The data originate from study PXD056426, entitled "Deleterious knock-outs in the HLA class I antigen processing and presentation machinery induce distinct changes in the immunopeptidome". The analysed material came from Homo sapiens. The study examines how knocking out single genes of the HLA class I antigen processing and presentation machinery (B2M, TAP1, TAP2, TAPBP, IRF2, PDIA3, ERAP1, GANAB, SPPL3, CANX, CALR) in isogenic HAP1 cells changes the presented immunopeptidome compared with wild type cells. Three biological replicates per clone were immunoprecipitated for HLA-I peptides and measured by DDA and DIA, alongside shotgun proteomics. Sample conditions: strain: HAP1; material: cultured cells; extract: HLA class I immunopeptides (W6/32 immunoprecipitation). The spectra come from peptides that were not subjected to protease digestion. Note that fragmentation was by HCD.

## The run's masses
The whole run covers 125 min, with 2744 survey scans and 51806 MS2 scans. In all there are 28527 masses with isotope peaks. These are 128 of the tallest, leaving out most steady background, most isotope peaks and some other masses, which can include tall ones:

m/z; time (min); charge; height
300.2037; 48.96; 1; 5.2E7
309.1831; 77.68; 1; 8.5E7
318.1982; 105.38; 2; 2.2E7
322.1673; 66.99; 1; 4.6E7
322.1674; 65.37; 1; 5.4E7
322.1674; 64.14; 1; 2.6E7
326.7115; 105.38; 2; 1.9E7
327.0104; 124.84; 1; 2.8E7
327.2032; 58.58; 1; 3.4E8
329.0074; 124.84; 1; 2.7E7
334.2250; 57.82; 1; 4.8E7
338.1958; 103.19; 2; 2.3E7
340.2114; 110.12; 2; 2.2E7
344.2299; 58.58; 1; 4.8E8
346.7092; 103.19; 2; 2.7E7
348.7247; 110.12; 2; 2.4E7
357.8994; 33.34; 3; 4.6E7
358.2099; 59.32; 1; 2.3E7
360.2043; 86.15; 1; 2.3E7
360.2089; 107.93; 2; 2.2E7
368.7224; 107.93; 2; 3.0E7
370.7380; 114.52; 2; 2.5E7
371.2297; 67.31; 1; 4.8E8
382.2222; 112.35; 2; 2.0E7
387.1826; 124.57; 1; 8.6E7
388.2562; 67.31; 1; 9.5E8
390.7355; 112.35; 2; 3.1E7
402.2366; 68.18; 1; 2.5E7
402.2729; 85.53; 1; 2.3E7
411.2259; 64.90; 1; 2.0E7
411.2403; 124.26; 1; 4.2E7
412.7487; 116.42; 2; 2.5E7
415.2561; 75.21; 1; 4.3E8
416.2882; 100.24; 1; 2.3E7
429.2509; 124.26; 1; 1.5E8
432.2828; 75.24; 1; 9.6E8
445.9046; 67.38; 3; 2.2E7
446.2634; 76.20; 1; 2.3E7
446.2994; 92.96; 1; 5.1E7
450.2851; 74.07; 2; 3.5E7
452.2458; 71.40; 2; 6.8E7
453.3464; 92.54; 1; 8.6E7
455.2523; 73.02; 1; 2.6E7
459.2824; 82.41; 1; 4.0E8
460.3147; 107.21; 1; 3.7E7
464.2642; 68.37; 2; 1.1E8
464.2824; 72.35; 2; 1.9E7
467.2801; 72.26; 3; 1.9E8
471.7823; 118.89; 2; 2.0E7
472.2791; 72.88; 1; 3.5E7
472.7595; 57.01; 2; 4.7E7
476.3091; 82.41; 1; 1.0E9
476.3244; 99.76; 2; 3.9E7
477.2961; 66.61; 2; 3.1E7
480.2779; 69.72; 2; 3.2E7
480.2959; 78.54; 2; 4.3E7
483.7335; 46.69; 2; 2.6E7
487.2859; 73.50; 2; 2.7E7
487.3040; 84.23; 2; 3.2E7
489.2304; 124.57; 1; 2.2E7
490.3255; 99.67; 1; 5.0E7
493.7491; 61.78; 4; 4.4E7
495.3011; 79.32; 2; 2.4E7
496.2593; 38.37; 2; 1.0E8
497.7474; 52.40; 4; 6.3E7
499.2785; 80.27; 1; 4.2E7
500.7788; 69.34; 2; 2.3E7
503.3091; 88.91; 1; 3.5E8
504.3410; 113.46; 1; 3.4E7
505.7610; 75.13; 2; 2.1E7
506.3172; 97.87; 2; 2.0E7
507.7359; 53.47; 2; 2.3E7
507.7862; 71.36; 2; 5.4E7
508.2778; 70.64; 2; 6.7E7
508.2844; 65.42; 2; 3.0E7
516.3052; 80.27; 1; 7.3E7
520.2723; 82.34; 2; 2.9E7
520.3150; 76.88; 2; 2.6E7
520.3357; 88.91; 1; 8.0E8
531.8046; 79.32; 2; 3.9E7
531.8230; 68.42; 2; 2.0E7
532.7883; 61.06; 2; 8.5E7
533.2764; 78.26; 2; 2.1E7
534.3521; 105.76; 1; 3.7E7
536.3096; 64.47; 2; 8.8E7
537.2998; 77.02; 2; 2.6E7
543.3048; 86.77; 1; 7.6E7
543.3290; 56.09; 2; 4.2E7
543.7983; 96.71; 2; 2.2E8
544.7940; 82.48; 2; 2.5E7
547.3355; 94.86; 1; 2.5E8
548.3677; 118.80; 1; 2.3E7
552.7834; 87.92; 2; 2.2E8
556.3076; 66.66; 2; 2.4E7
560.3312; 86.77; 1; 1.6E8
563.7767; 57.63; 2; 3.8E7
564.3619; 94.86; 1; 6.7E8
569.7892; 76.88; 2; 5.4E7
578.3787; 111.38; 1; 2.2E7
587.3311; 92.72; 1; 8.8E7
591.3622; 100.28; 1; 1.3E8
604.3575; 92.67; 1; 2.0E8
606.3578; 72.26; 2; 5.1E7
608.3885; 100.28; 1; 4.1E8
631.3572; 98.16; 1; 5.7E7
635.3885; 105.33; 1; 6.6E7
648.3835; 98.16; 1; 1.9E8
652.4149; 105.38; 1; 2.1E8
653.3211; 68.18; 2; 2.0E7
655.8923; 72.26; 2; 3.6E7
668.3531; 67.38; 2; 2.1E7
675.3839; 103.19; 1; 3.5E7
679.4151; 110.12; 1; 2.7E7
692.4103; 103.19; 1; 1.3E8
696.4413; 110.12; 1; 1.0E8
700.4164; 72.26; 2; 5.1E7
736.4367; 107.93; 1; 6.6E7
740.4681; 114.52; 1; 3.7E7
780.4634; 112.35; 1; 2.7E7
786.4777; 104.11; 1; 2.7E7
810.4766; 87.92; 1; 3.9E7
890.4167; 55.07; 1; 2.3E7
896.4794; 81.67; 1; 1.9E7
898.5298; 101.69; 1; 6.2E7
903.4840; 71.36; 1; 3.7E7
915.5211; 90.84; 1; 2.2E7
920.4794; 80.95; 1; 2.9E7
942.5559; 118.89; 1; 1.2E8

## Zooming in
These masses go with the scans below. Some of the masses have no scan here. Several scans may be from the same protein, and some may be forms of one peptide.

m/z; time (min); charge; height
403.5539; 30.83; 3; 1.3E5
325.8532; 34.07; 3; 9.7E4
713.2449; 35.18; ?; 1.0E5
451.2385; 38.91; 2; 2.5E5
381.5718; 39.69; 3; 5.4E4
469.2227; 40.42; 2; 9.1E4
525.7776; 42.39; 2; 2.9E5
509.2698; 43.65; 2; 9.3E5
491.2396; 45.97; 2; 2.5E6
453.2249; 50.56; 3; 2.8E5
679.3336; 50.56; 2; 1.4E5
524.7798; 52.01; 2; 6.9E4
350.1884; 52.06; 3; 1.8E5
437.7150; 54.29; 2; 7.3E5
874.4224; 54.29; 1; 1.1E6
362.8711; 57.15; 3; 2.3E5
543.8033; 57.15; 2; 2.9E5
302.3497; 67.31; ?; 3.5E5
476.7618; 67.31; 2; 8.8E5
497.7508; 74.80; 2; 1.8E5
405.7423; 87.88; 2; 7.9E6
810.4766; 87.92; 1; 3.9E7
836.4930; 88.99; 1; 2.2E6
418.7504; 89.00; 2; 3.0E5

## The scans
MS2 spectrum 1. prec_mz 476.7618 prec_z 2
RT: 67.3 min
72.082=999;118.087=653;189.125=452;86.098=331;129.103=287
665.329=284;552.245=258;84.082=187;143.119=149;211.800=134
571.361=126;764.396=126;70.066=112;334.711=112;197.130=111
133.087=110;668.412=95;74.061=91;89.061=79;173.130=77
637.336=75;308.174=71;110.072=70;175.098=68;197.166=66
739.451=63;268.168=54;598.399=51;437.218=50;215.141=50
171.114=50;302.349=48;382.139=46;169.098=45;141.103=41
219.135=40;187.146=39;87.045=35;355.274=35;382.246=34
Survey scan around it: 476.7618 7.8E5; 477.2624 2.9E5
Peaks accounted for: 72.082: immonium V | 86.098: immonium L/I | 110.072: immonium H | 118.087: y(1) | 143.119: a(2) | 171.114: b(2) | 189.125: y(2) | 308.174: b(3) | 382.139: HED internal | 437.218: b(4) | 552.245: b(5) | 637.336: a(6) | 665.329: b(6) | 764.396: b(7)
Proposed peptide: AVHEDIVAV, 0.99
Protein: Exosome complex exonuclease RRP44 (DIS3, Q9Y2L1)

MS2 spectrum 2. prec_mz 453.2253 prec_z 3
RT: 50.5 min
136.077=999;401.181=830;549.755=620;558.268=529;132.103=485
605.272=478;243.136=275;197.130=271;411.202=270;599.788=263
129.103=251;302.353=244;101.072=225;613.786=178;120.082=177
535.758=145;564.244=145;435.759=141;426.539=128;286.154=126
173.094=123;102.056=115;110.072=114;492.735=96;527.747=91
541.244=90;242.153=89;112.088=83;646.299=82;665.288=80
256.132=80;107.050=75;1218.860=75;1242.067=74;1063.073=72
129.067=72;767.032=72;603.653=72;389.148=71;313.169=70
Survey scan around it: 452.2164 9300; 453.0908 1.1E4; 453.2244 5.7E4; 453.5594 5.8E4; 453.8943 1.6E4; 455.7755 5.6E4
Peaks accounted for: 101.072: immonium Q | 102.056: immonium E | 112.088: immonium R-NH3 | 132.103: y(1) | 136.077: immonium Y | 242.153: y(2)-H2O | 243.136: y(2)-NH3 | 286.154: b(2) | 401.181: b(3) | 411.202: b(6) 2+ | 492.735: b(7) 2+ | 541.244: b(8)-NH3 2+ | 549.755: b(8) 2+ | 564.244: b(4) | 605.272: b(9)-NH3 2+ | 613.786: b(9) 2+ | 665.288: b(5)
Proposed peptide: REDYTRYNQL, 0.99
Protein: U3 small nucleolar ribonucleoprotein protein IMP3 (IMP3, Q9NV31)

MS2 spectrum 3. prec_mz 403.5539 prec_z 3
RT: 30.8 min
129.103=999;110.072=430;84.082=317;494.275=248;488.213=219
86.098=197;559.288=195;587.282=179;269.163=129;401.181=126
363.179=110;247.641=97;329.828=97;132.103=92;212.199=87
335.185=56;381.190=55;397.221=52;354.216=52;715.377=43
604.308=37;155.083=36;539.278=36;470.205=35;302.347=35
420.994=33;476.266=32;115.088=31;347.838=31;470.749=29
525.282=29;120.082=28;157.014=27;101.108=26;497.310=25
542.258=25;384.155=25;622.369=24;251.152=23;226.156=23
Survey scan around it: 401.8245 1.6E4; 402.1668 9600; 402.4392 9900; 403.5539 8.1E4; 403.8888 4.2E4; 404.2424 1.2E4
Peaks accounted for: 84.082: immonium K-NH3 | 86.098: immonium L/I | 101.108: immonium K | 110.072: immonium H | 132.103: y(1) | 155.083: PG internal | 226.156: KP internal | 247.641: y(5) 2+ | 251.152: y(2)-H2O | 269.163: y(2) | 354.216: KPGA internal | 363.179: PGAH internal | 384.155: b(3)-NH3 | 397.221: y(4) | 401.181: b(3) | 470.205: b(4)-H2O | 470.749: b(9) 2+ | 488.213: b(4) | 494.275: y(5) | 539.278: b(10) 2+ | 559.288: a(5) | 587.282: b(5) | 622.369: y(6) | 715.377: b(6)
Proposed peptide: REDSVKPGAHL, 0.99
Protein: Heterogeneous nuclear ribonucleoprotein A3 (HNRNPA3, P51991)

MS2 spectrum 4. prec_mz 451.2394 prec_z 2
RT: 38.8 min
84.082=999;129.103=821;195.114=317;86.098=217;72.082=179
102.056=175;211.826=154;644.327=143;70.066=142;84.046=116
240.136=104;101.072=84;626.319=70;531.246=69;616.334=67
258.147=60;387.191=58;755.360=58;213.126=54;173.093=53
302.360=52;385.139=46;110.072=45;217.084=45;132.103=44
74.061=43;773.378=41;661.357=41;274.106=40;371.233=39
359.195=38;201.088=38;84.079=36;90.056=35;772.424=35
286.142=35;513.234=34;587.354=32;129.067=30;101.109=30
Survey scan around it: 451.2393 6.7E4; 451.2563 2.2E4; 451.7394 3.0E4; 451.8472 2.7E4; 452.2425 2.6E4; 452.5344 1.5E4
Peaks accounted for: 70.066: immonium P | 84.046: immonium E-H2O | 84.082: immonium K-NH3 | 90.056: y(1) | 101.109: a(1) | 102.056: immonium E | 240.136: b(2)-H2O | 258.147: b(2) | 359.195: a(3) | 387.191: b(3) | 616.334: a(5) | 626.319: b(5)-H2O | 644.327: b(5) | 755.360: y(7)-H2O | 773.378: y(7)
Proposed peptide: KEEKEPAA, 0.99
Protein: GAS2-like protein 2 (GAS2L2, Q8NHY3)

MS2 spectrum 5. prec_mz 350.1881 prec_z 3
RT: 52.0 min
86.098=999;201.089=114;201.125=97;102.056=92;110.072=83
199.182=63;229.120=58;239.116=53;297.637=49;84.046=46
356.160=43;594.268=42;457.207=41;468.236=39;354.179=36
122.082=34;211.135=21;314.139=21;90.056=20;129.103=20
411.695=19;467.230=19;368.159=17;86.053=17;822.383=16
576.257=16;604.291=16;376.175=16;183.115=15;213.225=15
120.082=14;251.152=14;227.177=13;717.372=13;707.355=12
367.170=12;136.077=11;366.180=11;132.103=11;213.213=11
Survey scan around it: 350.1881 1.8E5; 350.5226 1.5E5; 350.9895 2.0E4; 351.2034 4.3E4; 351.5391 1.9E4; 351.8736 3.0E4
Peaks accounted for: 84.046: immonium E-H2O | 86.098: immonium L/I | 90.056: y(1) | 102.056: immonium E | 110.072: immonium H | 199.182: a(2) | 201.089: y(2)-H2O | 201.125: LD-CO internal | 227.177: b(2) | 229.120: LD internal | 239.116: HT internal | 251.152: IH internal | 297.637: y(5) 2+ | 354.179: y(6) 2+ | 356.160: y(3) | 366.180: DIH internal | 368.159: THE internal | 376.175: HTH internal | 411.695: y(7) 2+ | 457.207: y(4) | 467.230: DIHT internal | 468.236: y(8) 2+ | 576.257: y(5)-H2O | 594.268: y(5) | 707.355: y(6) | 822.383: y(7)
Proposed peptide: LLDIHTHEA, 0.99
Protein: Integrator complex subunit 8 (INTS8, Q75QN2)

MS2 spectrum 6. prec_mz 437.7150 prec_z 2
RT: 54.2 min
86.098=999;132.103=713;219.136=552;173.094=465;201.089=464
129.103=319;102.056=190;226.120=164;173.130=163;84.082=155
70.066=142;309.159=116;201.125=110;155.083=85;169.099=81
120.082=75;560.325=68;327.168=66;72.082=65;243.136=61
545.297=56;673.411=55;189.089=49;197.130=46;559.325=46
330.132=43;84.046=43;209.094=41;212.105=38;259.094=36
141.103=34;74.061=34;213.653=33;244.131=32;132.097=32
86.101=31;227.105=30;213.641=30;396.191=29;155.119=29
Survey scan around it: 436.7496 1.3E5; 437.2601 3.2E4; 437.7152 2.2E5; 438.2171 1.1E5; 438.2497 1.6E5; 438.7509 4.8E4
Peaks accounted for: 70.066: immonium P | 74.061: immonium T | 84.046: immonium E-H2O | 86.098: immonium L/I | 102.056: immonium E | 132.103: y(1) | 141.103: PA-CO internal | 169.099: PA internal | 173.094: a(2) | 189.089: TS internal | 201.089: b(2) | 201.125: y(2)-H2O | 209.094: EP-H2O internal | 219.136: y(2) | 226.120: PAG internal | 227.105: EP internal | 259.094: EE internal | 327.168: PAGT internal | 330.132: b(3) | 545.297: y(6)
Proposed peptide: AEEPAGTSL, 0.95
Protein: Peroxisome assembly protein 26 (PEX26, Q7Z412)

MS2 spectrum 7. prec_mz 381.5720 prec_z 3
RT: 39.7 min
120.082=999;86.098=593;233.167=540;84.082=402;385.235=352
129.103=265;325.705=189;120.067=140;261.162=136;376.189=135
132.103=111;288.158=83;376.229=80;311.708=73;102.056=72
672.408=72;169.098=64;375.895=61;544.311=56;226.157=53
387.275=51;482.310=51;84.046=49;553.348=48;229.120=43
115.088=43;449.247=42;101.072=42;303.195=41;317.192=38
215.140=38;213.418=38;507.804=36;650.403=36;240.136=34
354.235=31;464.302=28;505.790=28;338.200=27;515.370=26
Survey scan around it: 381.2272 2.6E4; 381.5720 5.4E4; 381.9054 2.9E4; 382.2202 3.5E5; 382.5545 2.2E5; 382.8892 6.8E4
Peaks accounted for: 86.098: immonium L/I | 120.082: immonium F | 132.103: y(1) | 233.167: a(2) | 261.162: b(2) | 375.895: p-NH3 3+ | 376.229: y(7)-H2O 2+ | 385.235: y(7) 2+ | 387.275: y(3) | 672.408: y(6)
Proposed peptide: FLLPDGLVRL, 0.75 / KELQEKVRL, 0.15

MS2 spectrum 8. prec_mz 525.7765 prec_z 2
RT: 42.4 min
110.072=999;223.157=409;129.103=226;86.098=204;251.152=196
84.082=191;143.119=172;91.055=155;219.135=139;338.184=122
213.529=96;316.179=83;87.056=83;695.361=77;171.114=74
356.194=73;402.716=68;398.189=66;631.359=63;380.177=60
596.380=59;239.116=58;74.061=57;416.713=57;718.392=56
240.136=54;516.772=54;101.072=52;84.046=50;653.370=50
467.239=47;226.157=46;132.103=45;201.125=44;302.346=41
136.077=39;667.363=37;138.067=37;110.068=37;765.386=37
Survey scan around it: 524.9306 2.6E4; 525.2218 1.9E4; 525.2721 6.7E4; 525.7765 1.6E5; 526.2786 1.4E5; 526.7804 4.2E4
Peaks accounted for: 74.061: immonium T | 86.098: immonium L/I | 110.072: immonium H | 201.125: y(2)-H2O | 219.135: y(2) | 223.157: a(2) | 239.116: HT internal | 251.152: b(2) | 338.184: y(3)-H2O | 356.194: y(3) | 380.177: b(3)-H2O | 398.189: b(3) | 416.713: b(7) 2+ | 467.239: b(8) 2+ | 516.772: p-H2O 2+ | 631.359: b(6)-CH4SO | 653.370: y(6) | 667.363: a(6) | 695.361: b(6)
Proposed peptide: HIM(+15.99)PTVHTV, 0.99
Protein: Activity-dependent neuroprotector homeobox protein 2 (ADNP2, Q6IQ32)

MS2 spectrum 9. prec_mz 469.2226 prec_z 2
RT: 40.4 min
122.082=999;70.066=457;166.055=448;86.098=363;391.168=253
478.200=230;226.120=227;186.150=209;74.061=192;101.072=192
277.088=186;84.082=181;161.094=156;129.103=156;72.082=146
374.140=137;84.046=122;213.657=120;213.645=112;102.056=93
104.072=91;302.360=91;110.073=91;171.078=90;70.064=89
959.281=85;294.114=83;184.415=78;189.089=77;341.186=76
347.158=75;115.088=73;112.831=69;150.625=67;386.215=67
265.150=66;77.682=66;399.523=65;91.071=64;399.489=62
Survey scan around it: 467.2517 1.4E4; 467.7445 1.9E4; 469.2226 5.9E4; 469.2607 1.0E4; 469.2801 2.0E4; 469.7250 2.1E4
Peaks accounted for: 70.064: immonium P | 74.061: a(1) | 84.046: immonium Q-NH3 | 86.098: immonium L/I | 101.072: immonium Q | 102.056: y(1)-CH4SO | 161.094: a(2) | 166.055: y(1) | 171.078: b(2)-H2O | 189.089: b(2) | 277.088: y(2)-NH3 | 294.114: y(2) | 347.158: b(4) | 374.140: y(3)-NH3 | 391.168: y(3) | 478.200: y(4)
Proposed peptide: TSTGISPQM(+15.99), 0.99
Protein: Cytoskeleton-associated protein 5 (CKAP5, Q14008)

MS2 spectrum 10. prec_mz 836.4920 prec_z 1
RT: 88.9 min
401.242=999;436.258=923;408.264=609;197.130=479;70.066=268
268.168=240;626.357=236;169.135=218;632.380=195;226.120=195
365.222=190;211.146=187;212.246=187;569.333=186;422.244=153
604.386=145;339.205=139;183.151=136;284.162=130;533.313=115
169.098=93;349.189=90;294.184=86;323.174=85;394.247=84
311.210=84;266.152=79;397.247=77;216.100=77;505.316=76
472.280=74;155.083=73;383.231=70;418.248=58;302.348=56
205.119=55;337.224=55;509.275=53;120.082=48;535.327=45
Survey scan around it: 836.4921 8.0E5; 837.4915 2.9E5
Peaks accounted for: 70.066: immonium P | 155.083: GP internal | 169.098: PA internal | 169.135: PV-CO internal | 183.151: a(2) | 197.130: PV internal | 205.119: y(2) | 211.146: b(2) | 226.120: GPA internal | 266.152: PAP internal | 268.168: b(3) | 284.162: PVS internal | 323.174: GPAP internal | 337.224: a(4) | 339.205: LGPA internal | 365.222: b(4) | 383.231: y(4)-H2O | 401.242: y(4) | 408.264: a(5) | 418.248: b(5)-H2O | 436.258: b(5) | 472.280: y(5) | 505.316: a(6) | 533.313: b(6) | 569.333: y(6) | 604.386: a(7) | 626.357: y(7) | 632.380: b(7)
Proposed peptide: PLGPAPVSV, 0.99
Protein: SCAN domain-containing protein 1 (SCAND1, P57086)

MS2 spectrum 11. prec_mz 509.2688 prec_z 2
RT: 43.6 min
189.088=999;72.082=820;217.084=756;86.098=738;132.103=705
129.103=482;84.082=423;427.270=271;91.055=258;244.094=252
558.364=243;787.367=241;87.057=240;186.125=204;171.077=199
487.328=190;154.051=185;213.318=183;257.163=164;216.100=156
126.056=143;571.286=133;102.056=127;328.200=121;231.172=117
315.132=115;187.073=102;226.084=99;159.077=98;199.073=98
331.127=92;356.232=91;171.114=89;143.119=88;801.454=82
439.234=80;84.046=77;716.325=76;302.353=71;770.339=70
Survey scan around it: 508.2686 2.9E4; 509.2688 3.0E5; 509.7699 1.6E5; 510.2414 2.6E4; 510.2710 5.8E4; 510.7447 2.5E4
Peaks accounted for: 72.082: immonium V | 84.046: immonium E-H2O | 84.082: immonium K-NH3 | 86.098: immonium L/I | 87.057: immonium N | 102.056: immonium E | 132.103: y(1) | 143.119: AV-CO internal | 171.114: AV internal | 186.125: GK internal | 189.088: a(2) | 199.073: b(2)-H2O | 216.100: EN-CO internal | 217.084: b(2) | 226.084: EN-H2O internal | 231.172: y(2) | 244.094: EN internal | 257.163: AGK internal | 315.132: NEA internal | 328.200: AGKA internal | 331.127: b(3) | 356.232: GKAV internal | 487.328: y(5) | 558.364: y(6) | 716.325: b(7) | 770.339: b(8)-NH3 | 787.367: b(8) | 801.454: y(8)
Proposed peptide: SENEAGKAVL, 0.99
Protein: Nuclear autoantigenic sperm protein (NASP, P49321)

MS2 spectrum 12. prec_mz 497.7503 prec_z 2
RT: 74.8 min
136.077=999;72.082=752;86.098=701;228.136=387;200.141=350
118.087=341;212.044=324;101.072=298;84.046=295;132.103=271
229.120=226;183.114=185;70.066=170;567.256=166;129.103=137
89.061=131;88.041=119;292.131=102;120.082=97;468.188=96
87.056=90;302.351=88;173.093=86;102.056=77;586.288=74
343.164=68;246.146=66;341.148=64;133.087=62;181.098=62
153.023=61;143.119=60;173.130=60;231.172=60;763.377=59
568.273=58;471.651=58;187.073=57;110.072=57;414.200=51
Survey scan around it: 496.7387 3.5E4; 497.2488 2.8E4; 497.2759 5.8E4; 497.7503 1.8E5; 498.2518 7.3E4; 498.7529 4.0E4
Peaks accounted for: 72.082: immonium V | 84.046: immonium Q-NH3 | 86.098: immonium L/I | 87.056: a(1) | 88.041: immonium D | 101.072: immonium Q | 118.087: y(1) | 136.077: immonium Y | 173.093: AT internal | 187.073: DA internal | 200.141: a(2) | 228.136: b(2) | 229.120: y(2)-NH3 | 246.146: y(2) | 292.131: YQ internal | 343.164: b(3) | 414.200: b(4) | 568.273: b(6)-H2O | 586.288: b(6)
Proposed peptide: NLDAATYQV, 0.99
Protein: UDP-N-acetylglucosamine transporter (SLC35A3, Q9Y2D2)

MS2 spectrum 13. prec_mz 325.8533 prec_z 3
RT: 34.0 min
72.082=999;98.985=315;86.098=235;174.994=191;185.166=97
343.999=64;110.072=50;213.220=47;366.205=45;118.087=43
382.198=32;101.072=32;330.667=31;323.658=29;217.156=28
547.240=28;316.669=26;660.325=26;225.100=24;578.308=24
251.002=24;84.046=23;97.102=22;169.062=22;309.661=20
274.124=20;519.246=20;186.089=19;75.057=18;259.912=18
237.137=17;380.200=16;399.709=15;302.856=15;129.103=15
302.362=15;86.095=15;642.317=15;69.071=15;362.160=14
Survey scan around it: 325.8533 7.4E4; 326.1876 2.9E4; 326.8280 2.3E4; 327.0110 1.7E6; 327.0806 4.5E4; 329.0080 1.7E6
Peaks accounted for: 72.082: immonium V | 84.046: immonium Q-NH3 | 86.098: immonium L/I | 101.072: immonium Q | 110.072: immonium H | 118.087: y(1) | 185.166: a(2) | 186.089: GQ internal | 217.156: y(2) | 225.100: HS internal | 237.137: HV internal | 362.160: HSH internal | 380.200: b(7) 2+ | 382.198: y(7) 2+ | 578.308: y(5)
Proposed peptide: VLGQHSHVV, 0.98
Protein: Wee1-like protein kinase (WEE1, P30291)

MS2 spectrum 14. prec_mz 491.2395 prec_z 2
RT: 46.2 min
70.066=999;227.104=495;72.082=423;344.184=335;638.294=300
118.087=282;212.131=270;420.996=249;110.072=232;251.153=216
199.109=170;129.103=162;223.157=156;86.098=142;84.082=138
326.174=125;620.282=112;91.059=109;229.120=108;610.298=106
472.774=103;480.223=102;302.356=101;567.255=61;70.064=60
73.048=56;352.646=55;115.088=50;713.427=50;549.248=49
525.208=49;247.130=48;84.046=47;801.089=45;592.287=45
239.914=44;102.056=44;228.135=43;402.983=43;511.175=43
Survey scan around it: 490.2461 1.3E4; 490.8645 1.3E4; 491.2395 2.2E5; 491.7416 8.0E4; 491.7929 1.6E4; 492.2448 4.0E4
Peaks accounted for: 70.064: immonium P | 72.082: immonium V | 84.046: immonium E-H2O | 86.098: immonium L/I | 102.056: immonium E | 110.072: immonium H | 118.087: y(1) | 199.109: PE-CO internal | 223.157: a(2) | 227.104: PE internal | 228.135: IN internal | 229.120: y(2)-H2O | 247.130: y(2) | 251.153: b(2) | 326.174: y(3)-H2O | 344.184: y(3) | 480.223: b(4) | 549.248: b(5)-H2O | 567.255: b(5) | 610.298: a(6) | 620.282: b(6)-H2O | 638.294: b(6)
Proposed peptide: HINDSAPEV, 0.99
Protein: Cytoskeleton-associated protein 5 (CKAP5, Q14008)

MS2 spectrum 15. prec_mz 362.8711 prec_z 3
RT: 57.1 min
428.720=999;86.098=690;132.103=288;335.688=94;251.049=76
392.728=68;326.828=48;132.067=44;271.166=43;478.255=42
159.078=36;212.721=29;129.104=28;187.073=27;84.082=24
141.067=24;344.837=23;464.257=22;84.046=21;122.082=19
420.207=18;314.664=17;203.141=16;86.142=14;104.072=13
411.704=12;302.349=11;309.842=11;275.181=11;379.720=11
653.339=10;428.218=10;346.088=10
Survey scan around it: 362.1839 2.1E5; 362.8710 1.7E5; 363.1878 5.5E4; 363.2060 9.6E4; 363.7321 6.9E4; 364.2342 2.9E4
Peaks accounted for: 84.046: immonium E-H2O | 86.098: immonium L/I | 132.103: y(1) | 159.078: a(2) | 187.073: b(2) | 314.664: b(5) 2+ | 420.207: b(7)-NH3 2+ | 428.720: b(7) 2+ | 478.255: b(8) 2+
Proposed peptide: GEERRLDVL, 0.98
Protein: Peroxisome assembly protein 26 (PEX26, Q7Z412)

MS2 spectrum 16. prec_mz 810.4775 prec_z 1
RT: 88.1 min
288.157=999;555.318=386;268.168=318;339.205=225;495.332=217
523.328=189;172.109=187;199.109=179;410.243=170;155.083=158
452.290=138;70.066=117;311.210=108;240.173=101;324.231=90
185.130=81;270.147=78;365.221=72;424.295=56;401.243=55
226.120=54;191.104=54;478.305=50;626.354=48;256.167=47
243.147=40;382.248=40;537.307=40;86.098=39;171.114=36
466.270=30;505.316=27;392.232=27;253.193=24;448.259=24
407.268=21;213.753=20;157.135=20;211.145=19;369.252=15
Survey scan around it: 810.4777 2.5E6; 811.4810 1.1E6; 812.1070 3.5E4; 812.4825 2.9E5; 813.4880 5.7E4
Peaks accounted for: 70.066: immonium P | 86.098: immonium L/I | 155.083: PG internal | 157.135: a(2) | 171.114: GL internal | 185.130: b(2) | 191.104: y(2) | 199.109: PT internal | 211.145: LP internal | 226.120: APG internal | 256.167: b(3) | 268.168: PGL internal | 270.147: y(3)-H2O | 288.157: y(3) | 339.205: LAPG internal | 365.221: PGLP internal | 382.248: a(5) | 392.232: b(5)-H2O | 401.243: y(4) | 410.243: b(5) | 466.270: PGLPT internal | 495.332: a(6) | 505.316: b(6)-H2O | 523.328: b(6) | 537.307: y(6)-H2O | 555.318: y(6) | 626.354: y(7)
Proposed peptide: ALAPGLPTA, 0.99
Protein: Neudesin (NENF, Q9UMX5)

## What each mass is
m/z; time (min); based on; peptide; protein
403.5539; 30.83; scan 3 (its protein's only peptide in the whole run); REDSVKPGAHL; HNRNPA3 (rests on one peptide)
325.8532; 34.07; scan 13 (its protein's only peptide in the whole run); VLGQHSHVV; WEE1 (rests on one peptide)
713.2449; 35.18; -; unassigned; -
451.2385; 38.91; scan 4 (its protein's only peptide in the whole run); KEEKEPAA; GAS2L2 (rests on one peptide)
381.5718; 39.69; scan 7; FLLPDGLVRL (uncertain); -
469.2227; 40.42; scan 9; TSTGISPQM(+15.99); CKAP5
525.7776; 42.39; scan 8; HIM(+15.99)PTVHTV; ADNP2
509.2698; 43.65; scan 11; SENEAGKAVL; NASP
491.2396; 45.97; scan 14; HINDSAPEV; CKAP5
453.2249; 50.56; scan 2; REDYTRYNQL; IMP3
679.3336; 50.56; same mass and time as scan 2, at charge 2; REDYTRYNQL; IMP3
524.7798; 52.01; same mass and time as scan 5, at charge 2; LLDIHTHEA; INTS8
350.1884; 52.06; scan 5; LLDIHTHEA; INTS8
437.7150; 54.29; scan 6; AEEPAGTSL; PEX26
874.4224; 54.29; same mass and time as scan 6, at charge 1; AEEPAGTSL; PEX26
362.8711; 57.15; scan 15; GEERRLDVL; PEX26
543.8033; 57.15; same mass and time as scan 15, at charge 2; GEERRLDVL; PEX26
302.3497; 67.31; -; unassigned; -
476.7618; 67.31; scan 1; AVHEDIVAV; DIS3
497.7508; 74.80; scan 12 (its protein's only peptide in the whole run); NLDAATYQV; SLC35A3 (rests on one peptide)
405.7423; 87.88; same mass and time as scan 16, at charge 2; ALAPGLPTA; NENF
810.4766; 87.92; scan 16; ALAPGLPTA; NENF
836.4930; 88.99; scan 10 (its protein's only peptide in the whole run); PLGPAPVSV; SCAND1 (rests on one peptide)
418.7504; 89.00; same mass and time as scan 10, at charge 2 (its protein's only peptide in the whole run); PLGPAPVSV; SCAND1 (rests on one peptide)

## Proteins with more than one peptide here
- Scans 6 and 15: 2 peptides of Peroxisome assembly protein 26 (PEX26, Q7Z412). These scans cover residues 71-79 and 188-196 of its 305 residues.
- Scans 9 and 14: 2 peptides of Cytoskeleton-associated protein 5 (CKAP5, Q14008). These scans cover residues 447-455 and 1899-1907 of its 2032 residues.